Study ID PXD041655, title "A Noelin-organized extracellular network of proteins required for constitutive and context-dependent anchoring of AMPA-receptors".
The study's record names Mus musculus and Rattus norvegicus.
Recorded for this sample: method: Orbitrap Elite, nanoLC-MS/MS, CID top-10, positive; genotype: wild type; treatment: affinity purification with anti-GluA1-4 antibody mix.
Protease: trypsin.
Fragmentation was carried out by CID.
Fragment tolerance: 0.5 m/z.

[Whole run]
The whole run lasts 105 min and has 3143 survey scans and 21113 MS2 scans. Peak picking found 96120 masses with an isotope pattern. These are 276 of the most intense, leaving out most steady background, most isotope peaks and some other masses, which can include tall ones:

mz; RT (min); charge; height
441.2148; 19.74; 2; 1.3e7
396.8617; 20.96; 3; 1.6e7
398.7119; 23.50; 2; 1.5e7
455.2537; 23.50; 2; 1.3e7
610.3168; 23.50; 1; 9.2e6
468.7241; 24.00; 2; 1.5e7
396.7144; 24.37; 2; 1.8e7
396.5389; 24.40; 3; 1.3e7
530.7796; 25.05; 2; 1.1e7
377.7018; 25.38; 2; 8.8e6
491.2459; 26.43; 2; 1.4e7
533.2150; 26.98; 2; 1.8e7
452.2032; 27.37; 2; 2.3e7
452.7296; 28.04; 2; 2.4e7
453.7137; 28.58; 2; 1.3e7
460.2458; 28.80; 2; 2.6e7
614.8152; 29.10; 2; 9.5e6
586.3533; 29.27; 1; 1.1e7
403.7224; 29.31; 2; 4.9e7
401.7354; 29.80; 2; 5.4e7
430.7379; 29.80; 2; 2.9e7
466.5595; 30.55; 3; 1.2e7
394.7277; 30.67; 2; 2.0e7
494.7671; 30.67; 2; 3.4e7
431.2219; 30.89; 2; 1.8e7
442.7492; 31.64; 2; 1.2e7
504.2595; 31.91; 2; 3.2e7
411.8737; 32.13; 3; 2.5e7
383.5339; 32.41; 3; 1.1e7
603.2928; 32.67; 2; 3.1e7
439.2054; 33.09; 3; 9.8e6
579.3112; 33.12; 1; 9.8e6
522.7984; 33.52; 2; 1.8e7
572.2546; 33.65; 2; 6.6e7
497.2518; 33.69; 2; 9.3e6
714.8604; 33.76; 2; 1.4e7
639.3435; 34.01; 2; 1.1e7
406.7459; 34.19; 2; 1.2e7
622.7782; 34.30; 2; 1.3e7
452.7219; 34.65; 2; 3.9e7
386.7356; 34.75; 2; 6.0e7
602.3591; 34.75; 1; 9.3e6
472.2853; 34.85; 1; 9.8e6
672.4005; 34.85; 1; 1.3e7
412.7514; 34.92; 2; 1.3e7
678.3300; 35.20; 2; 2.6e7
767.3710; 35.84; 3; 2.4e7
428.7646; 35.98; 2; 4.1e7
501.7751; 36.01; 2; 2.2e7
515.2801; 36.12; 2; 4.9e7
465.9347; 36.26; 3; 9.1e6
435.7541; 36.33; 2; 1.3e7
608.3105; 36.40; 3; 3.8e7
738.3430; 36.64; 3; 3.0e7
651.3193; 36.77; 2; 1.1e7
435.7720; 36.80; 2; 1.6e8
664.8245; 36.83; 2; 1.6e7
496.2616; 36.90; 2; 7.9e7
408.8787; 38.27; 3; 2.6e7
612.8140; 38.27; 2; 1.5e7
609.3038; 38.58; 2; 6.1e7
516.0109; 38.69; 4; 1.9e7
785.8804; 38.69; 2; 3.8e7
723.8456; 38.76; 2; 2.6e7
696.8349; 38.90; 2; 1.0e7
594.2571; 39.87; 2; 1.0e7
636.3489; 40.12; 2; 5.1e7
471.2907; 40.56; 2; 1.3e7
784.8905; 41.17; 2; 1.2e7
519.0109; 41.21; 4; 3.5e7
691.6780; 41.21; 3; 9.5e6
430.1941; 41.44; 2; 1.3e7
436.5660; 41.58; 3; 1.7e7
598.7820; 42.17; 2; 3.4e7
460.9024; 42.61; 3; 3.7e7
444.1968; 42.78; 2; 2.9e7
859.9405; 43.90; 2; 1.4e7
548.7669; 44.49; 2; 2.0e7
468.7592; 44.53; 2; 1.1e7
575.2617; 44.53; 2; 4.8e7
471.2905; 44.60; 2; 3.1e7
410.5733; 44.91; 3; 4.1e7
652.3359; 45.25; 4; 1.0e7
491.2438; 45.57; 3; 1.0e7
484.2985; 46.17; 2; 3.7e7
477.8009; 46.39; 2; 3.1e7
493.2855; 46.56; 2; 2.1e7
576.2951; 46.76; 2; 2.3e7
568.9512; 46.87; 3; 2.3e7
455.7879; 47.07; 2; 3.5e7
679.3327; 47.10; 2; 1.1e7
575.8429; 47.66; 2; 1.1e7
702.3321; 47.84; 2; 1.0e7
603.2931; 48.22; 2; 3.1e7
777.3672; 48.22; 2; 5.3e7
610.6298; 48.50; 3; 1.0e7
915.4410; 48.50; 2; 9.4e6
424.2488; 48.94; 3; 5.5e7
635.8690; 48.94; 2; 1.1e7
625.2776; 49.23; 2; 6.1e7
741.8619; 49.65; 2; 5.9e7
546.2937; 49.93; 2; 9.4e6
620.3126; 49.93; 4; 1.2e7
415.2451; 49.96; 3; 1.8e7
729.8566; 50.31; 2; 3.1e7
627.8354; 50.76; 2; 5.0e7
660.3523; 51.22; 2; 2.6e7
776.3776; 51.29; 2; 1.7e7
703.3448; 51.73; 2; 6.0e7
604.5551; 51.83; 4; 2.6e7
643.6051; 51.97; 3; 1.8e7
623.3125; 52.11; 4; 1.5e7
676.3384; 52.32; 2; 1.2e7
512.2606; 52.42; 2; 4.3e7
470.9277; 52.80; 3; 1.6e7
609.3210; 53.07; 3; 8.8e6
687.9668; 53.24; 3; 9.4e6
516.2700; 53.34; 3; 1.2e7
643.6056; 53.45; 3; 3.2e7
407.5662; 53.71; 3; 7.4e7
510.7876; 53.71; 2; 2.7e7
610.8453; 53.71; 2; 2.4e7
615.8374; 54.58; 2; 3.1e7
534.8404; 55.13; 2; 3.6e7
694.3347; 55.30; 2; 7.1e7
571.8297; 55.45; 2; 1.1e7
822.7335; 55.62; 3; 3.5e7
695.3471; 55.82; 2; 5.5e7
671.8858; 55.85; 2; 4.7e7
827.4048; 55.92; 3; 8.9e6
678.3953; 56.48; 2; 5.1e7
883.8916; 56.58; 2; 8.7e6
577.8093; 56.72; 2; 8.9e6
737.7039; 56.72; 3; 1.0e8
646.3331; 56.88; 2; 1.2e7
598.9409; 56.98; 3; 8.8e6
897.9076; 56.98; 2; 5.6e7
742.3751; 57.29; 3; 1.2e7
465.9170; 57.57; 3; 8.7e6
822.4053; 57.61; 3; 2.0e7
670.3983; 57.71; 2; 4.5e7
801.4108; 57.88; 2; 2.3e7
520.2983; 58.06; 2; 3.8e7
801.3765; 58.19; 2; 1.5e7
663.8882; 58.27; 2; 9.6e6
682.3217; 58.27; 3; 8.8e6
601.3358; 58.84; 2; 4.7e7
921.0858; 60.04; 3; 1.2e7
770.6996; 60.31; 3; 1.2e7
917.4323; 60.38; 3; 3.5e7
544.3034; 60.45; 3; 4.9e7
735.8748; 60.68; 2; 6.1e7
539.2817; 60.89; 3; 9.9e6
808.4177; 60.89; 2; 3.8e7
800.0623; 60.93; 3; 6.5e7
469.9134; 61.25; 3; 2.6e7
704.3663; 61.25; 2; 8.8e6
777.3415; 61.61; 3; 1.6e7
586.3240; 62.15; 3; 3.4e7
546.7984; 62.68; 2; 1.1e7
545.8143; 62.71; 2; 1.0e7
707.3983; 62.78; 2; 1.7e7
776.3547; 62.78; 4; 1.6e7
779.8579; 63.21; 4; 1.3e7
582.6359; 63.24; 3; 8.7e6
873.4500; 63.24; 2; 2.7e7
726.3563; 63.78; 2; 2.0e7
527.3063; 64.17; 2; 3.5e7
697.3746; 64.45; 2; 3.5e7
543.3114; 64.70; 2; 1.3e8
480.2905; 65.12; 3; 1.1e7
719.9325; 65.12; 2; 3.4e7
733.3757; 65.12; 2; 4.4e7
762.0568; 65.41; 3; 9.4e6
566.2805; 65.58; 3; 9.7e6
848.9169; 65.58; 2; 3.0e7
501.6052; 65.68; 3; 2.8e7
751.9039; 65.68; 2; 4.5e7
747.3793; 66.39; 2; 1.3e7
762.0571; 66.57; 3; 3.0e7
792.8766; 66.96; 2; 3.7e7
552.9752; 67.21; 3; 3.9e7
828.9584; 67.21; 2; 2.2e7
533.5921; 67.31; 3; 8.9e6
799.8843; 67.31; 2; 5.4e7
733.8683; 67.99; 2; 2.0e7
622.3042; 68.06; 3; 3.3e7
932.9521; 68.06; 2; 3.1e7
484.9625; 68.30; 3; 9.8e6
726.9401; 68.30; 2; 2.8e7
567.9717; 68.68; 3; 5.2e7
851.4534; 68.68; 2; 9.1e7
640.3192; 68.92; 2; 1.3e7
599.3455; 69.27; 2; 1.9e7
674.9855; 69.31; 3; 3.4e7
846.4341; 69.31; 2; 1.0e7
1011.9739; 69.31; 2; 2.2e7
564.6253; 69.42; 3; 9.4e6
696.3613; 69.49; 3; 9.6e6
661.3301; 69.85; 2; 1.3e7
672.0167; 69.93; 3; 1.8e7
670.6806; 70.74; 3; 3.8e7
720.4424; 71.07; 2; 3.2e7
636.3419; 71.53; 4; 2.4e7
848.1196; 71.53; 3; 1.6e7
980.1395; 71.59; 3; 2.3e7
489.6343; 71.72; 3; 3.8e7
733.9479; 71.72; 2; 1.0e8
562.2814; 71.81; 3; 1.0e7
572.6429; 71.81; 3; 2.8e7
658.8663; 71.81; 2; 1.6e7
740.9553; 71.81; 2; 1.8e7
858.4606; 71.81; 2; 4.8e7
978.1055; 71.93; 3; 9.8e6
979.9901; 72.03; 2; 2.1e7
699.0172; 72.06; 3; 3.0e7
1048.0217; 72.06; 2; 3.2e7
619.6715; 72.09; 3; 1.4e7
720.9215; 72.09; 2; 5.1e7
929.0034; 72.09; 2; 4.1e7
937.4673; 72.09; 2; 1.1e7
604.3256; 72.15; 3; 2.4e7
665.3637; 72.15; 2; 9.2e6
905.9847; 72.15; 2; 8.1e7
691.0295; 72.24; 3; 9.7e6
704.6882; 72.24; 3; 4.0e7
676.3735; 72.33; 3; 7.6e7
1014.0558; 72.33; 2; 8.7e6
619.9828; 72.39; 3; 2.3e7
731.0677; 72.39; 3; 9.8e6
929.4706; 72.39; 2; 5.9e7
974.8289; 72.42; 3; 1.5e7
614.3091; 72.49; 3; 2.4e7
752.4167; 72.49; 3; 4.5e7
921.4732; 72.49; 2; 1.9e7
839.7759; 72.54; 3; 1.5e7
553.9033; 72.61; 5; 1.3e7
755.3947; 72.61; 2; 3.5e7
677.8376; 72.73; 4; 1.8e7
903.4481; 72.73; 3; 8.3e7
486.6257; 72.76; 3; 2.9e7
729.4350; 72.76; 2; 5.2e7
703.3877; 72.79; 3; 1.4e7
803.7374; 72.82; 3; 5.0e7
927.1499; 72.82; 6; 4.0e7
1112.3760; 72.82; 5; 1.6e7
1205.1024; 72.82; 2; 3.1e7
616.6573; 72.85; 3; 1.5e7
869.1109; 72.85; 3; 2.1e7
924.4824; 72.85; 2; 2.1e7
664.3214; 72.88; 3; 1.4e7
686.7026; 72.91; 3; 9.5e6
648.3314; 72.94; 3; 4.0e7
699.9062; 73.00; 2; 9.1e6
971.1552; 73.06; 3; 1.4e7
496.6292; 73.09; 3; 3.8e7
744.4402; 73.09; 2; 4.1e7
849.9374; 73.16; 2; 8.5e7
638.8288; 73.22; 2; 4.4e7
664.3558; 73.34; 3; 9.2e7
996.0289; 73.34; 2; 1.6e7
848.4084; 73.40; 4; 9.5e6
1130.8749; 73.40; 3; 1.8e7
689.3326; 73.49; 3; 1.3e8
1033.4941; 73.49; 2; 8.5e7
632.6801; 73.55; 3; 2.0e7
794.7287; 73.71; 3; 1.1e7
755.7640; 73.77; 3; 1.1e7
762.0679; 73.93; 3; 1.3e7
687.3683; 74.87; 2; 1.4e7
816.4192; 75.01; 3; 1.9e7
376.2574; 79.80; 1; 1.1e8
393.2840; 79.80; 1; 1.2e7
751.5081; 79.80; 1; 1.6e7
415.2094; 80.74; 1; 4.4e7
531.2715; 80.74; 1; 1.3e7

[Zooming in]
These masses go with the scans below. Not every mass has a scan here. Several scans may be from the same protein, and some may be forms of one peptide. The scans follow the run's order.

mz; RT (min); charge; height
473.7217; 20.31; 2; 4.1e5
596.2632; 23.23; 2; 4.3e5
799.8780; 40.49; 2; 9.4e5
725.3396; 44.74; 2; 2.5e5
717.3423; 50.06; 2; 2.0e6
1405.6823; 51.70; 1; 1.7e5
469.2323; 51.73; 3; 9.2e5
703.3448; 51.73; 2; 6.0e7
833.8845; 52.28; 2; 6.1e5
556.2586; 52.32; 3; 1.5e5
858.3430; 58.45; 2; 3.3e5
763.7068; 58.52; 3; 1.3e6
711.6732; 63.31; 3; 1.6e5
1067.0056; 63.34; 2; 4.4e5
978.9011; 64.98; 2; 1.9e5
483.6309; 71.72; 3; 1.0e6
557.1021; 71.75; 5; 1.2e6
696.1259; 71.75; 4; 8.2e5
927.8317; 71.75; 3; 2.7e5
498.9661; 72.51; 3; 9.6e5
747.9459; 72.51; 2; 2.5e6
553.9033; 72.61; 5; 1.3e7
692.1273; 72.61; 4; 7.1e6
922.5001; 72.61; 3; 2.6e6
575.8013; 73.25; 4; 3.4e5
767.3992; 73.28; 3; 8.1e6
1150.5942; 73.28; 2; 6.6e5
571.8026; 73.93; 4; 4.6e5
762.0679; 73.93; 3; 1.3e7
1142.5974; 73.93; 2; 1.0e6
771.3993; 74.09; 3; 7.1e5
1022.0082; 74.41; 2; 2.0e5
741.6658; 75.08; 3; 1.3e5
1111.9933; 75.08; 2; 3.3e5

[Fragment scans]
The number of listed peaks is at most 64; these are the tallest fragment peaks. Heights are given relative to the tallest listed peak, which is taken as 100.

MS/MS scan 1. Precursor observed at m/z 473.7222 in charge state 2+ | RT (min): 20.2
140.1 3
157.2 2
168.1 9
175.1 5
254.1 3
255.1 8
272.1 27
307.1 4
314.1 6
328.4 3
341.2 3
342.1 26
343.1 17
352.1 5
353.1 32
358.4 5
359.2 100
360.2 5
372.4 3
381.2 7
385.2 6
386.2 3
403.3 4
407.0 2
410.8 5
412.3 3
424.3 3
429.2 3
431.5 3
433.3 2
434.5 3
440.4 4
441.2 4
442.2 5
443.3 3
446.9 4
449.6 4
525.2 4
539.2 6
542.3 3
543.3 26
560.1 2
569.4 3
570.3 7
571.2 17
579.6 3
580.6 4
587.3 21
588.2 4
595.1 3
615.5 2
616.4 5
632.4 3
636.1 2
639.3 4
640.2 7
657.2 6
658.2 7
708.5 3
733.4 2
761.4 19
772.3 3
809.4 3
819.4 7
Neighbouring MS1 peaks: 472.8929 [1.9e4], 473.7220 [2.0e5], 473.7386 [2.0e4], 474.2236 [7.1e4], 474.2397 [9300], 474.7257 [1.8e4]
Fragment assignments: 175.1 (y1 +R); 272.1 (y2 +P); 359.2 (y3 +S); 587.3 (y5 +DI); 761.4 (y6 +C[+71.0371]); 772.3 (b7); 255.1 (y2-NH3); 341.2 (y3-H2O); 168.1 (b2-H2O); 342.1 (b3-H2O); 571.2 (b5-NH3); 657.2 (b6-H2O); 658.2 (b6-NH3)
Leading candidate: QGC[+71.0371]DISPR (moderate, 70%)
From: Glutamate receptor 2 (Gria2, P23819) (or a close relative), if the peptide is right

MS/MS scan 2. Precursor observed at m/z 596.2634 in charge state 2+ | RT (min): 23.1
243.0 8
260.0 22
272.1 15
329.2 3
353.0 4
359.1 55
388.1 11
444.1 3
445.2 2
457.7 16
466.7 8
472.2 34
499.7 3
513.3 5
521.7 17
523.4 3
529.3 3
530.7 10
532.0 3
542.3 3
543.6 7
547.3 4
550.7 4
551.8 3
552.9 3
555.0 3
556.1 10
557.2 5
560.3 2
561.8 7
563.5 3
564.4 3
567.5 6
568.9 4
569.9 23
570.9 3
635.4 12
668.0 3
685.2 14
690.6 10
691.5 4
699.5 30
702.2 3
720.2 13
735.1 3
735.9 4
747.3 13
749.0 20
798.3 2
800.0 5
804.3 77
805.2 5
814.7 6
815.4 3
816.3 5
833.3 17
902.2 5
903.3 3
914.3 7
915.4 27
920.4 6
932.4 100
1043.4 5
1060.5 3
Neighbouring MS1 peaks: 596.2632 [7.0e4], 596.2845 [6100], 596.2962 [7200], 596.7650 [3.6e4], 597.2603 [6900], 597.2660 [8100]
Fragment assignments: 272.1 (y2 +PR); 359.1 (y3 +S); 472.2 (y4 +I); 747.3 (y6 +C[+57.0215]D); 804.3 (y7 +G); 932.4 (y8 +Q); 466.7 (y8++); 1060.5 (y9 +Q); 530.7 (y9++); 260.0 (b2 +MQ); 388.1 (b3 +Q); 720.2 (b6 +GC[+57.0215]D); 833.3 (b7 +I); 920.4 (b8 +S); 914.3 (y8-H2O); 915.4 (y8-NH3); 457.7 (y8-H2O++); 1043.4 (y9-NH3); 521.7 (y9-H2O++); 243.0 (b2-NH3); 702.2 (b6-H2O); 816.3 (b7-NH3); 902.2 (b8-H2O); 805.2 (y7 isotope)
Leading candidate: MQQGC[+57.0215]DISPR (very high, 99%)
From: Glutamate receptor 2 (Gria2, P23819) (or a close relative)

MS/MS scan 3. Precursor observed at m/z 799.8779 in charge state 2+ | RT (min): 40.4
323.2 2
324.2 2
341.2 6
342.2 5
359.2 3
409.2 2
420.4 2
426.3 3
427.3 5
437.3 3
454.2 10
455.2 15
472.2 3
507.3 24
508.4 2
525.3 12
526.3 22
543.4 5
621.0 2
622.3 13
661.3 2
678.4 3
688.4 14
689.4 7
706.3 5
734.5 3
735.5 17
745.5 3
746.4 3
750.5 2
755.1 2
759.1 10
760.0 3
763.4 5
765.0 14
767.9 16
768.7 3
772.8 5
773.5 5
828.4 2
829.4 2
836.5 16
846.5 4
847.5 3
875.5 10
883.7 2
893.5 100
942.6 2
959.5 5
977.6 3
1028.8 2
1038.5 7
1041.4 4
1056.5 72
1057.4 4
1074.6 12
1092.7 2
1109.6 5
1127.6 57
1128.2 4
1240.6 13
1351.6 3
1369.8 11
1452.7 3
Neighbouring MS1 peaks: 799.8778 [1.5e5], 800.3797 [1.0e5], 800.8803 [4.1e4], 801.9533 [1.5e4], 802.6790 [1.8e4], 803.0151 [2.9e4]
Fragment assignments: 507.3 (y5); 622.3 (y6 +D); 735.5 (y7 +L); 836.5 (y8 +T); 893.5 (y9 +G); 1056.5 (y10 +Y); 1127.6 (y11 +A); 1240.6 (y12 +I); 621.0 (y12++); 1369.8 (y13 +E); 359.2 (b3 +QTE); 472.2 (b4 +I); 543.4 (b5 +A); 706.3 (b6 +Y); 763.4 (b7 +G); 977.6 (b9 +TL); 1092.7 (b10 +D); 875.5 (y9-H2O); 1038.5 (y10-H2O); 1109.6 (y11-H2O); 341.2 (b3-H2O); 454.2 (b4-H2O); 455.2 (b4-NH3); 525.3 (b5-H2O); 526.3 (b5-NH3); 688.4 (b6-H2O); 745.5 (b7-H2O); 746.4 (b7-NH3); 846.5 (b8-H2O); 959.5 (b9-H2O); 1074.6 (b10-H2O); 678.4 (a6); 508.4 (y5 isotope); 1057.4 (y10 isotope)
Leading candidate: QTEIAYGTLDSGS[+27.9949]TK (low, 55%) or QTEIAYGTLDS[+27.9949]GSTK (very low, 20%) or QTEIAYGTLDSGST[+27.9949]K (very low, 15%)
The site of the modification is ambiguous.
From: Glutamate receptor 2 (Gria2, P23819) (or a close relative)

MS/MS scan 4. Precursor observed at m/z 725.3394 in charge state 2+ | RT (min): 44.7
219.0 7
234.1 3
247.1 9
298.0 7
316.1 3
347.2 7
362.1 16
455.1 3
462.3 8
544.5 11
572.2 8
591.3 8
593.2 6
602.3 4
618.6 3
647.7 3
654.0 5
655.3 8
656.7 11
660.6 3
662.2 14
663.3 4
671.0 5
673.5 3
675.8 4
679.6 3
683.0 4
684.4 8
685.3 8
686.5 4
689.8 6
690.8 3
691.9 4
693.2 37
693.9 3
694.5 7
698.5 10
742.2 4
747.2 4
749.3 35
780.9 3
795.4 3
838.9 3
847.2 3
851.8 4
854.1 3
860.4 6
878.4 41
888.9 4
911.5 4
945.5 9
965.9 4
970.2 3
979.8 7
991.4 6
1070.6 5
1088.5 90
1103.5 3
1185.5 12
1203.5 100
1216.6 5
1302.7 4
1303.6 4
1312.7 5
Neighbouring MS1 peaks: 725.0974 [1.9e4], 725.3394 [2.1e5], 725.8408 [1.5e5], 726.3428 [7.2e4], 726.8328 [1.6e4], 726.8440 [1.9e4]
Fragment assignments: 234.1 (y2 +SK); 347.2 (y3 +L); 462.3 (y4 +D); 591.3 (y5 +E); 662.2 (y6 +A); 749.3 (y7 +S); 878.4 (y8 +E); 991.4 (y9 +I); 1088.5 (y10 +P); 1203.5 (y11 +S[+27.9949]); 602.3 (y11++); 1302.7 (y12 +V); 247.1 (b2 +M[+15.9949]V); 362.1 (b3 +S[+27.9949]); 572.2 (b5 +PI); 1103.5 (b10); 1216.6 (b11 +L); 1303.6 (b12 +S); 860.4 (y8-H2O); 1070.6 (y10-H2O); 1185.5 (y11-H2O); 219.0 (a2); 663.3 (y6 isotope)
Leading candidate: M[+15.9949]VS[+27.9949]PIESAEDLSK (high, 90%)
From: Glutamate receptor 2 (Gria2, P23819)

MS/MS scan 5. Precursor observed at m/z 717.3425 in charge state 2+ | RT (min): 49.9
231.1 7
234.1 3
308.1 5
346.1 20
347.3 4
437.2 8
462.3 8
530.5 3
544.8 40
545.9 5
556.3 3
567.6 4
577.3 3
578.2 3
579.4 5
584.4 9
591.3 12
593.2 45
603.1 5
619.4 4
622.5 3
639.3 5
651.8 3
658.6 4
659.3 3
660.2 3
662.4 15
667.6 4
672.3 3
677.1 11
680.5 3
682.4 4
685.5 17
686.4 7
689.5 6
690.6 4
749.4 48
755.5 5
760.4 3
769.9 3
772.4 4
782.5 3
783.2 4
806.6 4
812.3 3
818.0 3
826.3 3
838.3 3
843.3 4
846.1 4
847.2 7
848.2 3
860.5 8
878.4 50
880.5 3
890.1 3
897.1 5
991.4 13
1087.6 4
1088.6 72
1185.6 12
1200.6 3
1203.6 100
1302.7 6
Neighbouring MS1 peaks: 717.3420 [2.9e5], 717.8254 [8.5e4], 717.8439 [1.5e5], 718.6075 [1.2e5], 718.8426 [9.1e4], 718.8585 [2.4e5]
Compared with scan 4, this peptide measures about 15.99 Da lighter. The peaks in common include scan 4's y5, y6, y7, y8, y9, y10, y11 and y12. Shifted by that mass: scan 4's b2 to 231.1, b3 to 346.1, b5 to 556.3, b10 to 1087.6, b11 to 1200.6.
Fragment assignments: 234.1 (y2 +SK); 347.3 (y3 +L); 462.3 (y4 +D); 591.3 (y5 +E); 662.4 (y6 +A); 749.4 (y7 +S); 878.4 (y8 +E); 991.4 (y9 +I); 1088.6 (y10 +P); 544.8 (y10++); 1203.6 (y11 +S[+27.9949]); 1302.7 (y12 +V); 651.8 (y12++); 231.1 (b2 +MV); 346.1 (b3 +S[+27.9949]); 556.3 (b5 +PI); 685.5 (b6 +E); 772.4 (b7 +S); 843.3 (b8 +A); 1087.6 (b10 +ED); 1200.6 (b11 +L); 1185.6 (y11-H2O); 593.2 (y11-H2O++); 686.4 (b6 isotope)
Leading candidate: MVS[+27.9949]PIESAEDLSK (high, 90%)
From: Glutamate receptor 2 (Gria2, P23819)

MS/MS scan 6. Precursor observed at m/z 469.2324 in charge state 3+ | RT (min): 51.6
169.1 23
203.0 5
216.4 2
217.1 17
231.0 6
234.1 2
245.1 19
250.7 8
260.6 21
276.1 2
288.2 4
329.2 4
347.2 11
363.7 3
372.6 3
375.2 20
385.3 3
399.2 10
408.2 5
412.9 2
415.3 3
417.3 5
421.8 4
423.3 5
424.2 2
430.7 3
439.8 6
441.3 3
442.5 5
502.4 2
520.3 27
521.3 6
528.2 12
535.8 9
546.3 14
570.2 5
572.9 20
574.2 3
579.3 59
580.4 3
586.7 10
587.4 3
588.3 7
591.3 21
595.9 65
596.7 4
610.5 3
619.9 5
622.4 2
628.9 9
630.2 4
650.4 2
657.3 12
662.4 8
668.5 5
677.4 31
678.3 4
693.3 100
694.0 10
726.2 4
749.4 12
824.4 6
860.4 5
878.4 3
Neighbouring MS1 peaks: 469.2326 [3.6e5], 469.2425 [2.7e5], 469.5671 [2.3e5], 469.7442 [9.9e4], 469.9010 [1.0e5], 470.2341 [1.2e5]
Relative to scan 5, the neutral mass is about 28.00 Da lighter. Recurring here: that scan's y2, y3, y5, y6, y7 and y8. Shifted by that mass: that scan's b5 to 528.2, b6 to 657.3.
Fragment assignments: 234.1 (y2 +SK); 347.2 (y3 +L); 591.3 (y5 +ED); 662.4 (y6 +A); 749.4 (y7 +S); 375.2 (y7++); 878.4 (y8 +E); 439.8 (y8++); 588.3 (y11++ +SPI); 415.3 (b4); 528.2 (b5 +I); 657.3 (b6 +E); 372.6 (b7++ +S); 408.2 (b8++ +A); 586.7 (b11++ +EDL); 217.1 (y2-NH3); 860.4 (y8-H2O); 535.8 (y10-H2O++); 579.3 (y11-H2O++); 628.9 (y12-H2O++); 399.2 (b8-H2O++)
Leading candidate: MVSPIESAEDLSK (very high, 99%)
From: Glutamate receptor 2 (Gria2, P23819)

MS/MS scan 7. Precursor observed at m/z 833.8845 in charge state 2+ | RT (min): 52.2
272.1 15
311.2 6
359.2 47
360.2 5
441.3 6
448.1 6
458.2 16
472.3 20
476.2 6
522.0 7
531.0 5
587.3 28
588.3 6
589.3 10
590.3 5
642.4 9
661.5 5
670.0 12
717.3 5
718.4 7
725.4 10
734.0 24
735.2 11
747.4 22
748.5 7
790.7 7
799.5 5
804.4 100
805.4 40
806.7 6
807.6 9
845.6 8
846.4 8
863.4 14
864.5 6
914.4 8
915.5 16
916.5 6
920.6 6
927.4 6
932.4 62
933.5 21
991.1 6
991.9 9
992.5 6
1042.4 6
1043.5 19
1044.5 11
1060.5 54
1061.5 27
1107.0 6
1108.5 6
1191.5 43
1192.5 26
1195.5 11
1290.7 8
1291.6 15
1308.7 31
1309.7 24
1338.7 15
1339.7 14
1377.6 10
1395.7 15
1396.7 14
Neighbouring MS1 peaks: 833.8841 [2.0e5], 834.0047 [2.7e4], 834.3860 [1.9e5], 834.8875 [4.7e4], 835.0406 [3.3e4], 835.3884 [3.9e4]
Compared with scan 2, this peptide measures about 475.24 Da heavier. Shared peaks include scan 2's y2, y3, y4, y6, y7, y8, y9 and y9++. Shifted by that mass: that scan's b3 to 863.4 (b8 here), b6 to 1195.5 (b11 here), b7 to 1308.7 (b12 here), b8 to 1395.7 (b13 here).
Fragment assignments: 272.1 (y2 +PR); 359.2 (y3 +S); 472.3 (y4 +I); 587.3 (y5 +D); 747.4 (y6 +C[+57.0215]); 804.4 (y7 +G); 932.4 (y8 +Q); 1060.5 (y9 +Q); 531.0 (y9++); 1191.5 (y10 +M); 1338.7 (y11 +F); 670.0 (y11++); 734.0 (y13++ +GA); 476.2 (b5); 863.4 (b8 +MQQ); 920.6 (b9 +G); 1195.5 (b11 +C[+57.0215]D); 1308.7 (b12 +I); 1395.7 (b13 +S); 914.4 (y8-H2O); 915.5 (y8-NH3); 1042.4 (y9-H2O); 1043.5 (y9-NH3); 311.2 (b4-H2O); 458.2 (b5-H2O); 589.3 (b6-H2O); 717.3 (b7-H2O); 718.4 (b7-NH3); 1291.6 (b12-NH3); 1377.6 (b13-H2O); 448.1 (a5); 360.2 (y3 isotope); 588.3 (y5 isotope); 748.5 (y6 isotope); 805.4 (y7 isotope); 864.5 (b8 isotope); 916.5 (y8-NH3 isotope); 933.5 (y8 isotope); 1044.5 (y9-NH3 isotope); 1061.5 (y9 isotope); 1192.5 (y10 isotope); 1309.7 (b12 isotope); 1339.7 (y11 isotope); 1396.7 (b13 isotope)
Leading candidate: SLGAFMQQGC[+57.0215]DISPR (very high, 99%)
From: Glutamate receptor 2 (Gria2, P23819) (or a close relative)

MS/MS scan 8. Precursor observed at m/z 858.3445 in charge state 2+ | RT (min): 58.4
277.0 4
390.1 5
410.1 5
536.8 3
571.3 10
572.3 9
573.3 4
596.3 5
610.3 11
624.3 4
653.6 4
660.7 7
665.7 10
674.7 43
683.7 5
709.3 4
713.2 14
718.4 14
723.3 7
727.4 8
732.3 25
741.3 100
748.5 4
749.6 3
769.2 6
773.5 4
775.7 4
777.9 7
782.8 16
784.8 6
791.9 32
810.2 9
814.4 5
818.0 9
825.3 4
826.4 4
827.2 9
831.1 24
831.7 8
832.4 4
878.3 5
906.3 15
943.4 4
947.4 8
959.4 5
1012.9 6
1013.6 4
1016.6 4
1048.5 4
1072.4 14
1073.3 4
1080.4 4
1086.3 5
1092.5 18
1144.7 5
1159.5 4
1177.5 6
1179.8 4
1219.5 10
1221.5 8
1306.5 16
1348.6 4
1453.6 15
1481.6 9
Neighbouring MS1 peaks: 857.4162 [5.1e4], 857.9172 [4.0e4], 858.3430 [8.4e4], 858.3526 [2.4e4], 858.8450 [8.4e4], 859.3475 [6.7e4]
Fragment assignments: 410.1 (y3 +FED); 769.2 (y6 +TEE); 906.3 (y7 +H); 1092.5 (y8 +W); 1221.5 (y9 +E); 1481.6 (y11 +PY); 741.3 (y11++); 784.8 (y12++ +S); 624.3 (b5); 810.2 (b6 +W); 947.4 (b7 +H); 1048.5 (b8 +T); 1177.5 (b9 +E); 1306.5 (b10 +E); 1453.6 (b11 +F); 727.4 (b11++); 791.9 (b12++ +E); 732.3 (y11-H2O++); 1159.5 (b9-H2O); 596.3 (a5)
Leading candidate: FSPYEWHTEEFED (very high, 99%)
From: Glutamate receptor 2 (Gria2, P23819)

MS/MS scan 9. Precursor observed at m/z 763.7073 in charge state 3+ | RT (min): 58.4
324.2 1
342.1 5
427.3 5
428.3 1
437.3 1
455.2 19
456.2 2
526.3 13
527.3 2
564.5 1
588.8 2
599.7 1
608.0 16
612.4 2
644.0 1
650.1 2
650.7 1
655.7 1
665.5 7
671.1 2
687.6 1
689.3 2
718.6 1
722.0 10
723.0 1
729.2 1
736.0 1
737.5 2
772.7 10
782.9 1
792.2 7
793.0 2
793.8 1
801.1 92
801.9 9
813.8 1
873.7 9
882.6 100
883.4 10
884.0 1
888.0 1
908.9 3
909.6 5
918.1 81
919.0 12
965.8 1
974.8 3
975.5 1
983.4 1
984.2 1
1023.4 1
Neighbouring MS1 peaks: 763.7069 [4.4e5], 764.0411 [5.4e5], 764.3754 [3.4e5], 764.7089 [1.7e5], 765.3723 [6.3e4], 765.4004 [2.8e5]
Fragment assignments: 608.0 (y10++); 665.5 (y11++ +D); 722.0 (y12++ +L); 772.7 (y13++ +T); 801.1 (y14++ +G); 882.6 (y15++ +Y); 918.1 (y16++ +A); 612.4 (y16+++); 974.8 (y17++ +I); 342.1 (b3 +[-17.0265]-QTE); 455.2 (b4 +I); 526.3 (b5 +A); 908.9 (y16-H2O++); 427.3 (a4); 456.2 (b4 isotope); 527.3 (b5 isotope)
Leading candidate: [-17.0265]-QTEIAYGTLDSGSTKEFFRR (very high, 99%)
From: Glutamate receptor 2 (Gria2, P23819) (or a close relative)

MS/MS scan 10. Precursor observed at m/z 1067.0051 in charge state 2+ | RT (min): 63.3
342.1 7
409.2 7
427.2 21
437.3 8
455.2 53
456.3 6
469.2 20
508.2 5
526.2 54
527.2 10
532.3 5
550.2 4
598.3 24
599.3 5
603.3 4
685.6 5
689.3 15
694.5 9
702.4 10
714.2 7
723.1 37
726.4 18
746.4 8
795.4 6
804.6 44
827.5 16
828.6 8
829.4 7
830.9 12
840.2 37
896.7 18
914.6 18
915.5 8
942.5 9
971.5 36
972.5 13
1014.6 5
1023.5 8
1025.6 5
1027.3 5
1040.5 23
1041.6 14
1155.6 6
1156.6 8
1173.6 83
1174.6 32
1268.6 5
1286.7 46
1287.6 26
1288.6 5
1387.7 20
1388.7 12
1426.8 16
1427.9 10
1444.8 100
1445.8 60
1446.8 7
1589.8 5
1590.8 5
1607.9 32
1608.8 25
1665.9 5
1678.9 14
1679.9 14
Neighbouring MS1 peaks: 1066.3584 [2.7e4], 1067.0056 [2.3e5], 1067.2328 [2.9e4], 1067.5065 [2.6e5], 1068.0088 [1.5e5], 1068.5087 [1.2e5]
Relative to scan 9, the neutral mass is about 156.10 Da lighter. The peaks in common include that scan's b3, b4 and b5. Moved by the same mass, divided by the ion's charge: that scan's y13++ to 694.5 (y12++ here), y14++ to 723.1 (y13++ here), y15++ to 804.6 (y14++ here), y16++ to 840.2 (y15++ here), y17++ to 896.7 (y16++ here).
Fragment assignments: 469.2 (y3 +FFR); 598.3 (y4 +E); 726.4 (y5 +K); 827.5 (y6 +T); 914.6 (y7 +S); 971.5 (y8 +G); 1173.6 (y10 +DS); 1286.7 (y11 +L); 1387.7 (y12 +T); 694.5 (y12++); 1444.8 (y13 +G); 723.1 (y13++); 1607.9 (y14 +Y); 804.6 (y14++); 1678.9 (y15 +A); 840.2 (y15++); 896.7 (y16++ +I); 342.1 (b3 +[-17.0265]-QTE); 455.2 (b4 +I); 526.2 (b5 +A); 689.3 (b6 +Y); 746.4 (b7 +G); 1040.5 (y9-H2O); 1155.6 (y10-H2O); 1156.6 (y10-NH3); 1268.6 (y11-H2O); 1426.8 (y13-H2O); 1589.8 (y14-H2O); 1590.8 (y14-NH3); 795.4 (y14-H2O++); 437.3 (b4-H2O); 508.2 (b5-H2O); 942.5 (b9-H2O); 427.2 (a4); 456.3 (b4 isotope); 527.2 (b5 isotope); 599.3 (y4 isotope); 828.6 (y6 isotope); 915.5 (y7 isotope); 972.5 (y8 isotope); 1174.6 (y10 isotope); 1287.6 (y11 isotope); 1388.7 (y12 isotope); 1427.9 (y13-H2O isotope); 1445.8 (y13 isotope); 1608.8 (y14 isotope); 1679.9 (y15 isotope)
Leading candidate: [-17.0265]-QTEIAYGTLDSGSTKEFFR (very high, 99%)
From: Glutamate receptor 2 (Gria2, P23819) (or a close relative)

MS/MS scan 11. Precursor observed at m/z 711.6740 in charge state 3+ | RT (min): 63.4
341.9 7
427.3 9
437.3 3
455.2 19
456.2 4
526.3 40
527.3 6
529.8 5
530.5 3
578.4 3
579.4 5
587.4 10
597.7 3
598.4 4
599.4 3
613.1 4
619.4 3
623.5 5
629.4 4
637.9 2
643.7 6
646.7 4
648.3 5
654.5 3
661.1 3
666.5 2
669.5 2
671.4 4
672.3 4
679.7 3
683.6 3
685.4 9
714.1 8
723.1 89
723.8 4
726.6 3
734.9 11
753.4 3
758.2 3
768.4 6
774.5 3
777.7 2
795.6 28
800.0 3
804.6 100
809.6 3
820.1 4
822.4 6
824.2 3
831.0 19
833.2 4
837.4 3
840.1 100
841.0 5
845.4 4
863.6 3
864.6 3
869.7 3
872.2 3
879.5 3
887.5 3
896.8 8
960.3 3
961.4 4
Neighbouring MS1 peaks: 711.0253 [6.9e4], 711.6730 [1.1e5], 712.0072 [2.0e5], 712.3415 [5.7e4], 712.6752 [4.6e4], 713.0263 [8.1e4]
The same neutral mass as scan 10, at another charge and at about the same time. Recurring here: scan 10's b4, b5, y13++, y14++, y15++ and y16++.
Fragment assignments: 587.4 (y10++); 723.1 (y13++ +GTL); 804.6 (y14++ +Y); 840.1 (y15++ +A); 896.8 (y16++ +I); 455.2 (b4); 526.3 (b5 +A); 685.4 (y12-H2O++); 714.1 (y13-H2O++); 795.6 (y14-H2O++); 831.0 (y15-H2O++); 427.3 (a4); 456.2 (b4 isotope); 527.3 (b5 isotope)
Leading candidate: [-17.0265]-QTEIAYGTLDSGSTKEFFR (very high, 99%)
From: Glutamate receptor 2 (Gria2, P23819) (or a close relative)

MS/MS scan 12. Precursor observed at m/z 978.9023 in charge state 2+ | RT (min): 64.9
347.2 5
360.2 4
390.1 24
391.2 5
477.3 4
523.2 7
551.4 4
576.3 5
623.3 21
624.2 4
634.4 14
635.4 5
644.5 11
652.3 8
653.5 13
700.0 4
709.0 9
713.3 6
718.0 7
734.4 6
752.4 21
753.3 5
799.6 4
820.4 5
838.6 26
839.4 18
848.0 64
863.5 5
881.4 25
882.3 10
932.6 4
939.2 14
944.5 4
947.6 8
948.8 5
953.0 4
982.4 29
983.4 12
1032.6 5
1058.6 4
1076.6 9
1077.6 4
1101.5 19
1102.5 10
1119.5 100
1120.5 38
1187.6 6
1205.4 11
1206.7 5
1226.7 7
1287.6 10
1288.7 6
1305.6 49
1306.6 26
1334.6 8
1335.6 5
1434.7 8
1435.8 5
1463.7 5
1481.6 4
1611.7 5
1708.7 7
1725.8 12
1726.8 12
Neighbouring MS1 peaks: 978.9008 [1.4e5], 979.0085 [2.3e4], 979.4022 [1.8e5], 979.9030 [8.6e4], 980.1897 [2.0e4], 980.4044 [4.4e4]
Fragment assignments: 347.2 (y3 +DGR); 623.3 (y5 +FE); 752.4 (y6 +E); 881.4 (y7 +E); 982.4 (y8 +T); 1119.5 (y9 +H); 1305.6 (y10 +W); 653.5 (y10++); 1434.7 (y11 +E); 718.0 (y11++); 799.6 (y12++ +Y); 848.0 (y13++ +P); 360.2 (b3 +FS[+27.9949]P); 523.2 (b4 +Y); 652.3 (b5 +E); 1076.6 (b8 +WHT); 1334.6 (b10 +EE); 1481.6 (b11 +F); 1725.8 (b13 +ED); 734.4 (y6-H2O); 1101.5 (y9-H2O); 1287.6 (y10-H2O); 644.5 (y10-H2O++); 709.0 (y11-H2O++); 634.4 (b5-H2O); 820.4 (b6-H2O); 1058.6 (b8-H2O); 1187.6 (b9-H2O); 1463.7 (b11-H2O); 1708.7 (b13-NH3); 635.4 (b5-H2O isotope); 753.3 (y6 isotope); 882.3 (y7 isotope); 983.4 (y8 isotope); 1077.6 (b8 isotope); 1120.5 (y9 isotope); 1288.7 (y10-H2O isotope); 1306.6 (y10 isotope); 1335.6 (b10 isotope); 1435.8 (y11 isotope); 1726.8 (b13 isotope)
Leading candidate: FS[+27.9949]PYEWHTEEFEDGR (moderate, 75%) or [+27.9949]-FSPYEWHTEEFEDGR (very low, 15%)
The site of the modification is ambiguous.
From: Glutamate receptor 2 (Gria2, P23819)

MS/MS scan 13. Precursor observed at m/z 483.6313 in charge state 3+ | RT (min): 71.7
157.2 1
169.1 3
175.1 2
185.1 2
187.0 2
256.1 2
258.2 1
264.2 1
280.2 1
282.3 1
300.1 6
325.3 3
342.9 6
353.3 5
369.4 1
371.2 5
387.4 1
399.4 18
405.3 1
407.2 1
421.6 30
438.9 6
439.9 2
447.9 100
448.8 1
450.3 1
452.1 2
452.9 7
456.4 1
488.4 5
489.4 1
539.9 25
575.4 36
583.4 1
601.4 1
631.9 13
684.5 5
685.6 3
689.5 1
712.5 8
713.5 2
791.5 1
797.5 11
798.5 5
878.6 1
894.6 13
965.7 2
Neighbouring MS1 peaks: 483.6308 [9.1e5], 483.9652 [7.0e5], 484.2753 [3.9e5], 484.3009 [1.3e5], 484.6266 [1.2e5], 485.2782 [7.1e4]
Fragment assignments: 488.4 (y4); 684.5 (y6 +T[-18.0106]I); 342.9 (y6++); 797.5 (y7 +L); 399.4 (y7++); 894.6 (y8 +P); 447.9 (y8++); 965.7 (y9 +A); 539.9 (y10++ +I); 575.4 (y11++ +A); 631.9 (y12++ +I); 300.1 (b3 +ADI); 371.2 (b4 +A); 438.9 (y8-H2O++); 169.1 (b2-H2O); 353.3 (b4-H2O); 489.4 (y4 isotope); 685.6 (y6 isotope); 798.5 (y7 isotope)
Leading candidate: ADIAIAPLT[-18.0106]ITLVR (moderate, 80%)
From: Glutamate receptor 2 (Gria2, P23819), if the peptide is right

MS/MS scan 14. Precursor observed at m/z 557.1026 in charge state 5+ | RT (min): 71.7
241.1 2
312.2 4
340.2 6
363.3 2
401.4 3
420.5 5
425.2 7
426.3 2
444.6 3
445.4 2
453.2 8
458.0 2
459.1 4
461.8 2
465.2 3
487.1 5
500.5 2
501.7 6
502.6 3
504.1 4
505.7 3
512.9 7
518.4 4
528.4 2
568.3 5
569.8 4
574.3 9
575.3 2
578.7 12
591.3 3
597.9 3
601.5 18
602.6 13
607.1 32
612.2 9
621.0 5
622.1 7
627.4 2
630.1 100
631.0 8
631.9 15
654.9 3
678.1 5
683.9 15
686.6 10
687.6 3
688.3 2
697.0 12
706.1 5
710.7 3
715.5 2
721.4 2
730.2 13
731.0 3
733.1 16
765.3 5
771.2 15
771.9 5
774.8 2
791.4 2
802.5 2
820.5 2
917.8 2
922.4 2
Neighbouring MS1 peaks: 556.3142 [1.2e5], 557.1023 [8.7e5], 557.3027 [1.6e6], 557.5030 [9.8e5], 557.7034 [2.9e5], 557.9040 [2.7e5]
Fragment assignments: 601.5 (y10++); 630.1 (y11++ +G); 686.6 (y12++ +L); 730.2 (y13++ +S); 612.2 (y16+++ +PFM); 683.9 (y18+++ +SK); 771.2 (y20+++ +DF); 820.5 (b7); 706.1 (b12++); 340.2 (b3-H2O); 453.2 (b4-H2O); 568.3 (b5-H2O); 697.0 (b12-H2O++); 733.1 (y19+++ or b6)
Leading candidate: EEVIDFSKPFMSLGISIM[+15.9949]IKKPQK (high, 95%)
From: Glutamate receptor 2 (Gria2, P23819) (or a close relative)

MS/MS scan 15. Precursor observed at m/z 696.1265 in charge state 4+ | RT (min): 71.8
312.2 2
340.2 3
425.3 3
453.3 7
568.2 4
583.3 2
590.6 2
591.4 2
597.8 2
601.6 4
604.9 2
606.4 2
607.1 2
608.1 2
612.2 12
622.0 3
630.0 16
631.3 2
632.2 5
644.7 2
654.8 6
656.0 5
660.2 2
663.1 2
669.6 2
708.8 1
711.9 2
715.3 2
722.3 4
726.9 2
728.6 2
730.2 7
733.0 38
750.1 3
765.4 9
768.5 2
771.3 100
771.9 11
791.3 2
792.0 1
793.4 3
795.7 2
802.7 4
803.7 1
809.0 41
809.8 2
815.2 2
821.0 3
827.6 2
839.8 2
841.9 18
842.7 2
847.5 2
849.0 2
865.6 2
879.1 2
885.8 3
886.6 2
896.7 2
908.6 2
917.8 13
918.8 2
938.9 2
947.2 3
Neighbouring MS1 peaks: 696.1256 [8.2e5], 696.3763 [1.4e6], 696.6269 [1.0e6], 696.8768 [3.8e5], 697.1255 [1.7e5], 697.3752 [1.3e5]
The same neutral mass as scan 14, at another charge and at about the same time. Recurring here: that scan's y11++, y16+++ and y20+++.
Fragment assignments: 630.0 (y11++); 795.7 (y14++ +MSL); 917.8 (y16++ +PF); 612.2 (y16+++); 733.0 (y19+++ +FSK); 771.3 (y20+++ +D); 809.0 (y21+++ +I); 841.9 (y22+++ +V); 340.2 (b3-H2O); 453.3 (b4-H2O); 568.2 (b5-H2O); 765.4 (y20-H2O+++ or y20-NH3+++)
Leading candidate: EEVIDFSKPFMSLGISIM[+15.9949]IKKPQK (high, 95%)
From: Glutamate receptor 2 (Gria2, P23819) (or a close relative)

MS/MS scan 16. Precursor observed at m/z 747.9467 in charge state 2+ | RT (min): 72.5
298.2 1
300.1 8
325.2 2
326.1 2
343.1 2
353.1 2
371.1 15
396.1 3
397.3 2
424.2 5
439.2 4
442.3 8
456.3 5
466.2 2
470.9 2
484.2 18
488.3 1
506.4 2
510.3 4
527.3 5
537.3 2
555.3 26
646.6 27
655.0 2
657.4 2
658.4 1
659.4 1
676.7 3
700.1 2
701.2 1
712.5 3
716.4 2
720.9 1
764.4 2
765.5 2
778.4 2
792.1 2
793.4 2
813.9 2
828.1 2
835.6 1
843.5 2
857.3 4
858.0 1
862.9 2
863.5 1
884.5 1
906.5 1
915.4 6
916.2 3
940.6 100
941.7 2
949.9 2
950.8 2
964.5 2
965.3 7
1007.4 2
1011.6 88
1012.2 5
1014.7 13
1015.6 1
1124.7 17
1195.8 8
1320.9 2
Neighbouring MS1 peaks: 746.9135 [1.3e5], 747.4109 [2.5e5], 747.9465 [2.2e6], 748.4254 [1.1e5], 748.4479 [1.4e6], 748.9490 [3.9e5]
Fragment assignments: 488.3 (y4); 843.5 (y7 +LT[+27.9949]I); 940.6 (y8 +P); 1011.6 (y9 +A); 1124.7 (y10 +I); 1195.8 (y11 +A); 655.0 (y12++ +I); 300.1 (b3 +ADI); 371.1 (b4 +A); 484.2 (b5 +I); 555.3 (b6 +A); 1007.4 (b10); 466.2 (b5-H2O); 537.3 (b6-H2O); 456.3 (a5); 527.3 (a6); 941.7 (y8 isotope)
Leading candidate: ADIAIAPLT[+27.9949]ITLVR (high, 85%)
From: Glutamate receptor 2 (Gria2, P23819)

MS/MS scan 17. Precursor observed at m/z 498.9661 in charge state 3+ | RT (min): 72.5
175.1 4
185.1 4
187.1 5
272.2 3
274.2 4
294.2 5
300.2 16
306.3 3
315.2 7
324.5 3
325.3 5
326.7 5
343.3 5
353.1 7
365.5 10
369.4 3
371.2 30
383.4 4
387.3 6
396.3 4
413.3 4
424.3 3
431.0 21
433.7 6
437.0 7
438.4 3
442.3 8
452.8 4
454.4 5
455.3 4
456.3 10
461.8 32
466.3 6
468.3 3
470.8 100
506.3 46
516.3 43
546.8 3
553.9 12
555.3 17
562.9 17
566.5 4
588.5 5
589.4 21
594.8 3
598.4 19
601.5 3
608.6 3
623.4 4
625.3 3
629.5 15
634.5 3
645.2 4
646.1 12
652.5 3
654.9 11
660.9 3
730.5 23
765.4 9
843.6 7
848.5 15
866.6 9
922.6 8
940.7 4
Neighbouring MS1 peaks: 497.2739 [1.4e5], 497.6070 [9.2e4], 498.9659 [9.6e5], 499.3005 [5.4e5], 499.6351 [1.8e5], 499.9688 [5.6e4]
The same neutral mass as scan 16, in a different charge state and at about the same time. A modification may sit on another residue here, which would move the fragments between the two sites. Shared peaks include that scan's b3, b4, b6, y7, y8 and y12++.
Fragment assignments: 175.1 (y1 +R); 274.2 (y2 +V); 387.3 (y3 +L); 516.3 (y4 +T[+27.9949]); 629.5 (y5 +I); 730.5 (y6 +T); 843.6 (y7 +L); 940.7 (y8 +P); 470.8 (y8++); 506.3 (y9++ +A); 562.9 (y10++ +I); 598.4 (y11++ +A); 654.9 (y12++ +I); 187.1 (b2 +AD); 300.2 (b3 +I); 371.2 (b4 +A); 555.3 (b6 +IA); 652.5 (b7 +P); 326.7 (b7++); 765.4 (b8 +L); 383.4 (b8++); 866.6 (b9 +T); 660.9 (b13++); 461.8 (y8-H2O++); 553.9 (y10-H2O++); 589.4 (y11-H2O++); 646.1 (y12-H2O++); 466.3 (b5-H2O); 848.5 (b9-H2O); 272.2 (a3); 456.3 (a5)
Leading candidate: ADIAIAPLTIT[+27.9949]LVR (high, 90%)
From: Glutamate receptor 2 (Gria2, P23819)

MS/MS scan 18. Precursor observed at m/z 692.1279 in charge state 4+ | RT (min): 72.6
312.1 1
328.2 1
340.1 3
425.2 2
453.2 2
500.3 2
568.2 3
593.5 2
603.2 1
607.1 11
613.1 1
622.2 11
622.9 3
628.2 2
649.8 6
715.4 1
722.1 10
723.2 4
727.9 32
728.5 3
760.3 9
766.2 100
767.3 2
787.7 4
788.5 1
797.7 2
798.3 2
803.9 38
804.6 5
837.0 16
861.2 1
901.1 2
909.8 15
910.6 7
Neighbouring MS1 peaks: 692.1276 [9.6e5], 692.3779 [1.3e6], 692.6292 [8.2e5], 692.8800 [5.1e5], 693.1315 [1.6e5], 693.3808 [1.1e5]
Against scan 14, this peptide measures about 15.99 Da lighter. Moved by the same mass, divided by the ion's charge: scan 14's y11++ to 622.2, y13++ to 722.1, y16+++ to 607.1, y20+++ to 766.2.
Fragment assignments: 622.2 (y11++); 722.1 (y13++ +SL); 787.7 (y14++ +M); 909.8 (y16++ +PF); 607.1 (y16+++); 727.9 (y19+++ +FSK); 766.2 (y20+++ +D); 803.9 (y21+++ +I); 340.1 (b3-H2O); 453.2 (b4-H2O); 568.2 (b5-H2O)
Leading candidate: EEVIDFSKPFMSLGISIMIKKPQK (very high, 99%)
From: Glutamate receptor 2 (Gria2, P23819) (or a close relative)

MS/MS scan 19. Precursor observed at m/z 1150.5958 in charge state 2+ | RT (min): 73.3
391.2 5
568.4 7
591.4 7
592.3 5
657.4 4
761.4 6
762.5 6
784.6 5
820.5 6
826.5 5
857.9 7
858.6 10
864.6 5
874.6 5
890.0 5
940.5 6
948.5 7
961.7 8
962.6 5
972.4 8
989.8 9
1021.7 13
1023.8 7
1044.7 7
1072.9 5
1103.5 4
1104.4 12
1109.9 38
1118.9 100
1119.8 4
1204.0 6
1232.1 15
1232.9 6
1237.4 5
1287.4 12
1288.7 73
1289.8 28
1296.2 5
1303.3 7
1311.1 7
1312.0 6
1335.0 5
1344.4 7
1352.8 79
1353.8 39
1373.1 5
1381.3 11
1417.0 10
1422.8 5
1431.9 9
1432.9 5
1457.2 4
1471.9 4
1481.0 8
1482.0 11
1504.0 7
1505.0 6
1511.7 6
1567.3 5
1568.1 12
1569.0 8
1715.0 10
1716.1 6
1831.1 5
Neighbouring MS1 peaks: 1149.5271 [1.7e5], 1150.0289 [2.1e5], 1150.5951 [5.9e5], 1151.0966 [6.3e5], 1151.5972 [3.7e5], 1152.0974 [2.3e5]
Fragment assignments: 391.2 (y3 +MIK); 591.4 (y5 +SI); 874.6 (y8 +LGI); 961.7 (y9 +S); 1352.8 (y12 +PFM[+15.9949]); 1481.0 (y13 +K); 1568.1 (y14 +S); 784.6 (y14++); 1715.0 (y15 +F); 972.4 (y17++ +ID); 1021.7 (y18++ +V); 820.5 (b7); 948.5 (b8 +K); 568.4 (b5-H2O); 962.6 (y9 isotope); 1353.8 (y12 isotope); 1569.0 (y14 isotope); 1716.1 (y15 isotope)
Leading candidate: EEVIDFSKPFM[+15.9949]SLGISIMIK (very high, 99%)
From: Glutamate receptor 2 (Gria2, P23819) (or a close relative)

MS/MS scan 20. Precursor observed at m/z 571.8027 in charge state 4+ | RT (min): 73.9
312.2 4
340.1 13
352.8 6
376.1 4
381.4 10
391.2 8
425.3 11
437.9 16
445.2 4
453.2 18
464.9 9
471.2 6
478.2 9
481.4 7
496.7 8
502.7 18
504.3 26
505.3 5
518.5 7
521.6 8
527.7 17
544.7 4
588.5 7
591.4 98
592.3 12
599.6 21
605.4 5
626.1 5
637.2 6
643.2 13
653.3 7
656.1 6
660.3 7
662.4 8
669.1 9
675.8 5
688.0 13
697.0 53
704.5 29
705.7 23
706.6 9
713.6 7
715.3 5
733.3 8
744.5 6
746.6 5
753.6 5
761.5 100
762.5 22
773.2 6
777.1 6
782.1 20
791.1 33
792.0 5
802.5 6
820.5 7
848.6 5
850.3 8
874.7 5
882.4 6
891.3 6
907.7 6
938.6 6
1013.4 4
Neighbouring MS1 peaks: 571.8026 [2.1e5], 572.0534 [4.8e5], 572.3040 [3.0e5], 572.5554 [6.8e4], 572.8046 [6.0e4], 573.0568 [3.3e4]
Compared with scan 19, this peptide measures about 16.00 Da lighter. Shared peaks include that scan's b7, y3 and y5.
Fragment assignments: 391.2 (y3 +MIK); 504.3 (y4 +I); 591.4 (y5 +S); 704.5 (y6 +I); 352.8 (y6++); 761.5 (y7 +G); 381.4 (y7++); 437.9 (y8++ +L); 669.1 (y12++); 643.2 (y17+++); 471.2 (b4); 733.3 (b6 +DF); 820.5 (b7 +S); 662.4 (b11++); 705.7 (b12++ +S); 791.1 (b14++ +LG); 744.5 (y7-NH3); 340.1 (b3-H2O); 453.2 (b4-H2O); 715.3 (b6-H2O); 802.5 (b7-H2O); 697.0 (b12-H2O++); 782.1 (b14-H2O++); 505.3 (y4 isotope); 592.3 (y5 isotope)
Leading candidate: EEVIDFSKPFMSLGISIMIK (very high, 99%)
From: Glutamate receptor 2 (Gria2, P23819) (or a close relative)

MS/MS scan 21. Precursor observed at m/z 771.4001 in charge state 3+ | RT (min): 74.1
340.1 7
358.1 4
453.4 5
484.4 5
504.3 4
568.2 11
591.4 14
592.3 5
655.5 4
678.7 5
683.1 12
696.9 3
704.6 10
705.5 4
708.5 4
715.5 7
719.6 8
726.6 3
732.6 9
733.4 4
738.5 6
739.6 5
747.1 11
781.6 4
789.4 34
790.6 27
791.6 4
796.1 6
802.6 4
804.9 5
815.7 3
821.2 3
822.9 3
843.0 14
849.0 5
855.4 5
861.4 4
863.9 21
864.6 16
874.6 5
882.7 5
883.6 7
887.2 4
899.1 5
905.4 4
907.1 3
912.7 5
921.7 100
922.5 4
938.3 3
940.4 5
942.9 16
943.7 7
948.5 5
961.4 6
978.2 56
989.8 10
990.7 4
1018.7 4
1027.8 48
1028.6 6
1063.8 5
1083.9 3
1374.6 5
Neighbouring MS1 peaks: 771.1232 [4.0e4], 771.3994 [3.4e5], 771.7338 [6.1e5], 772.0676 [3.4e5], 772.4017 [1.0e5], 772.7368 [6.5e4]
Relative to scan 20, this peptide measures about 28.00 Da heavier. Recurring here: that scan's y4, y5 and y6. Shifted by that mass, divided by the ion's charge: that scan's b14++ to 804.9, y12++ to 683.1.
Fragment assignments: 504.3 (y4); 591.4 (y5 +S); 704.6 (y6 +I); 874.6 (y8 +LG); 989.8 (y9 +S[+27.9949]); 683.1 (y12++ +PFM); 747.1 (y13++ +K); 863.9 (y15++ +FS); 921.7 (y16++ +D); 978.2 (y17++ +I); 1027.8 (y18++ +V); 358.1 (b3 +EEV); 948.5 (b8); 804.9 (b14++); 453.4 (b4-H2O); 568.2 (b5-H2O); 715.5 (b6-H2O); 592.3 (y5 isotope); 705.5 (y6 isotope); 990.7 (y9 isotope)
Leading candidate: EEVIDFSKPFMS[+27.9949]LGISIMIK (moderate, 80%)
From: Glutamate receptor 2 (Gria2, P23819) (or a close relative), if the peptide is right

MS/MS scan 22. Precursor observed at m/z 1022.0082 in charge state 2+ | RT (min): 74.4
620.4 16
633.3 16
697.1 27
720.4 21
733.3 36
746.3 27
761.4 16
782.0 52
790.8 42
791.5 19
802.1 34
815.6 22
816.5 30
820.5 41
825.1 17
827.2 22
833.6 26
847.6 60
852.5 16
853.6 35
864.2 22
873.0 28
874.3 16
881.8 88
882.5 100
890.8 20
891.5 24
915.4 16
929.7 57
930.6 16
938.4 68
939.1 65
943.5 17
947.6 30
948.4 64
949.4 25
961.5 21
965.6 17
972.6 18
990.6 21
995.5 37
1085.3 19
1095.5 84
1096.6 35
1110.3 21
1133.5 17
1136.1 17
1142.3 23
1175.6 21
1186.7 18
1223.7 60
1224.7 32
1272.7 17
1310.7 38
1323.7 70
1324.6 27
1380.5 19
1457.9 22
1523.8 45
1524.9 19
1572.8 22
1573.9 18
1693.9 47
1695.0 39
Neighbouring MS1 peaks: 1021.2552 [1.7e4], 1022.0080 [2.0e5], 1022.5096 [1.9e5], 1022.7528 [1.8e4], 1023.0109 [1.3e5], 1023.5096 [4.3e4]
Relative to scan 19, this peptide measures about 257.18 Da lighter. Recurring here: scan 19's b7 and b8. Moved by the same mass: scan 19's y12 to 1095.5 (y10 here), y13 to 1223.7 (y11 here), y14 to 1310.7 (y12 here), y15 to 1457.9 (y13 here).
Fragment assignments: 633.3 (y6); 720.4 (y7 +S); 1095.5 (y10 +PFM); 1223.7 (y11 +K); 1310.7 (y12 +S); 1457.9 (y13 +F); 1572.8 (y14 +D); 733.3 (b6); 820.5 (b7 +S); 948.4 (b8 +K); 1323.7 (b11 +PFM); 1523.8 (b13 +SL); 1693.9 (b15 +GI); 847.6 (b15++); 947.6 (b17++ +SI); 1175.6 (b10-NH3); 949.4 (b8 isotope); 1096.6 (y10 isotope); 1224.7 (y11 isotope); 1324.6 (b11 isotope); 1524.9 (b13 isotope); 1573.9 (y14 isotope); 1695.0 (b15 isotope)
Leading candidate: EEVIDFSKPFMSLGISIM (very high, 99%)
From: Glutamate receptor 2 (Gria2, P23819) (or a close relative)

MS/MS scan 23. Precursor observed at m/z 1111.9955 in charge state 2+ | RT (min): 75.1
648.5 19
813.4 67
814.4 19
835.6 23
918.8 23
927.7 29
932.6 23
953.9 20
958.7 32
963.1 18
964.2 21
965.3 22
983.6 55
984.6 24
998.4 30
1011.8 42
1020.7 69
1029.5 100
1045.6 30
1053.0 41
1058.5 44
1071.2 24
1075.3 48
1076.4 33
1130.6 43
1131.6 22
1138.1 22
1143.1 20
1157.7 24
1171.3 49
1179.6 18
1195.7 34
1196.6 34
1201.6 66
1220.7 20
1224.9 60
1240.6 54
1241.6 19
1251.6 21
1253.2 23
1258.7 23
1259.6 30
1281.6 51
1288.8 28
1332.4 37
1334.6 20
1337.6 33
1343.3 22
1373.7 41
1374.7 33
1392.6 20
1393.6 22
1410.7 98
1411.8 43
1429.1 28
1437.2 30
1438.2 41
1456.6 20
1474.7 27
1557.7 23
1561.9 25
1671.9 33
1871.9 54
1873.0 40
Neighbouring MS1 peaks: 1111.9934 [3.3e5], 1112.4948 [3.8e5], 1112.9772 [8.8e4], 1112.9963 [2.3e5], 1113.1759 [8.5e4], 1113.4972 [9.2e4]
Fragment assignments: 813.4 (y6); 983.6 (y8 +GI); 1130.6 (y9 +F); 1259.6 (y10 +E); 1373.7 (y11 +N); 1474.7 (y12 +T); 1561.9 (y13 +S); 1240.6 (b11); 1410.7 (b13 +GI); 1557.7 (b14 +F); 1671.9 (b15 +N); 1871.9 (b17 +SL); 648.5 (y5-H2O); 1392.6 (b13-H2O); 1393.6 (b13-NH3); 814.4 (y6 isotope); 984.6 (y8 isotope); 1131.6 (y9 isotope); 1241.6 (b11 isotope); 1374.7 (y11 isotope); 1411.8 (b13 isotope); 1873.0 (b17 isotope)
Leading candidate: ETQSSESTNEFGIFNSLWF (very high, 99%)
From: Glutamate receptor 2 (Gria2, P23819)

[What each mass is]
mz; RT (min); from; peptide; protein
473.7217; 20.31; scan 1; QGC[+71.0371]DISPR (uncertain); Gria2 (or a close relative), if the peptide is right
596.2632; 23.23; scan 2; MQQGC[+57.0215]DISPR; Gria2 (or a close relative)
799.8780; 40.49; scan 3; QTEIAYGTLDSGS[+27.9949]TK (site uncertain); Gria2 (or a close relative)
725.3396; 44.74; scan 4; M[+15.9949]VS[+27.9949]PIESAEDLSK; Gria2
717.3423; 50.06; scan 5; MVS[+27.9949]PIESAEDLSK; Gria2
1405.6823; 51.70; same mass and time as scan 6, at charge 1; MVSPIESAEDLSK; Gria2
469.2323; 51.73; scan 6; MVSPIESAEDLSK; Gria2
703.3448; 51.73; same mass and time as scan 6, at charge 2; MVSPIESAEDLSK; Gria2
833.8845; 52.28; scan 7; SLGAFMQQGC[+57.0215]DISPR; Gria2 (or a close relative)
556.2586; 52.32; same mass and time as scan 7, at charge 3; SLGAFMQQGC[+57.0215]DISPR; Gria2 (or a close relative)
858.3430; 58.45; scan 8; FSPYEWHTEEFED; Gria2
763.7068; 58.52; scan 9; [-17.0265]-QTEIAYGTLDSGSTKEFFRR; Gria2 (or a close relative)
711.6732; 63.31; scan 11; [-17.0265]-QTEIAYGTLDSGSTKEFFR; Gria2 (or a close relative)
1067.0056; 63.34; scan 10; [-17.0265]-QTEIAYGTLDSGSTKEFFR; Gria2 (or a close relative)
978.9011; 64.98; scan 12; FS[+27.9949]PYEWHTEEFEDGR (site uncertain); Gria2
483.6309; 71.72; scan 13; ADIAIAPLT[-18.0106]ITLVR (uncertain); Gria2, if the peptide is right
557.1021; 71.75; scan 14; EEVIDFSKPFMSLGISIM[+15.9949]IKKPQK; Gria2 (or a close relative)
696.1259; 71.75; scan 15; EEVIDFSKPFMSLGISIM[+15.9949]IKKPQK; Gria2 (or a close relative)
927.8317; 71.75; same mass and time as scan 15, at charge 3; EEVIDFSKPFMSLGISIM[+15.9949]IKKPQK; Gria2 (or a close relative)
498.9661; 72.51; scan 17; ADIAIAPLTIT[+27.9949]LVR; Gria2
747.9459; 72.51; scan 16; ADIAIAPLT[+27.9949]ITLVR; Gria2
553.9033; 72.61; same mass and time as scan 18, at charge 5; EEVIDFSKPFMSLGISIMIKKPQK; Gria2 (or a close relative)
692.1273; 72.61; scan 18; EEVIDFSKPFMSLGISIMIKKPQK; Gria2 (or a close relative)
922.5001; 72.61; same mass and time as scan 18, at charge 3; EEVIDFSKPFMSLGISIMIKKPQK; Gria2 (or a close relative)
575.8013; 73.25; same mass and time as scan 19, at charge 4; EEVIDFSKPFM[+15.9949]SLGISIMIK; Gria2 (or a close relative)
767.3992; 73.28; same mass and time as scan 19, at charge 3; EEVIDFSKPFM[+15.9949]SLGISIMIK; Gria2 (or a close relative)
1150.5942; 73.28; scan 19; EEVIDFSKPFM[+15.9949]SLGISIMIK; Gria2 (or a close relative)
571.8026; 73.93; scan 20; EEVIDFSKPFMSLGISIMIK; Gria2 (or a close relative)
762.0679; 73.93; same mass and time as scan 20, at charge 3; EEVIDFSKPFMSLGISIMIK; Gria2 (or a close relative)
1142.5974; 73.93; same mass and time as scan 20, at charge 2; EEVIDFSKPFMSLGISIMIK; Gria2 (or a close relative)
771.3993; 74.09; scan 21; EEVIDFSKPFMS[+27.9949]LGISIMIK (uncertain); Gria2 (or a close relative), if the peptide is right
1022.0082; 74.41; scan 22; EEVIDFSKPFMSLGISIM; Gria2 (or a close relative)
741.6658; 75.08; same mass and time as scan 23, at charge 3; ETQSSESTNEFGIFNSLWF; Gria2
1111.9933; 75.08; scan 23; ETQSSESTNEFGIFNSLWF; Gria2

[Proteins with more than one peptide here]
- Scans 2, 3, 4, 5, 6, 7, 8, 9, 10, 11, 12, 14, 15, 16, 17, 18, 19, 20, 22 and 23: 13 peptides of Glutamate receptor 2 (Gria2, P23819). These scans cover residues 493-530, 567-615 and 650-682 of its 883 residues. 8 of the peptides could also come from a close relative. Scans 1, 13 and 21 may belong here too.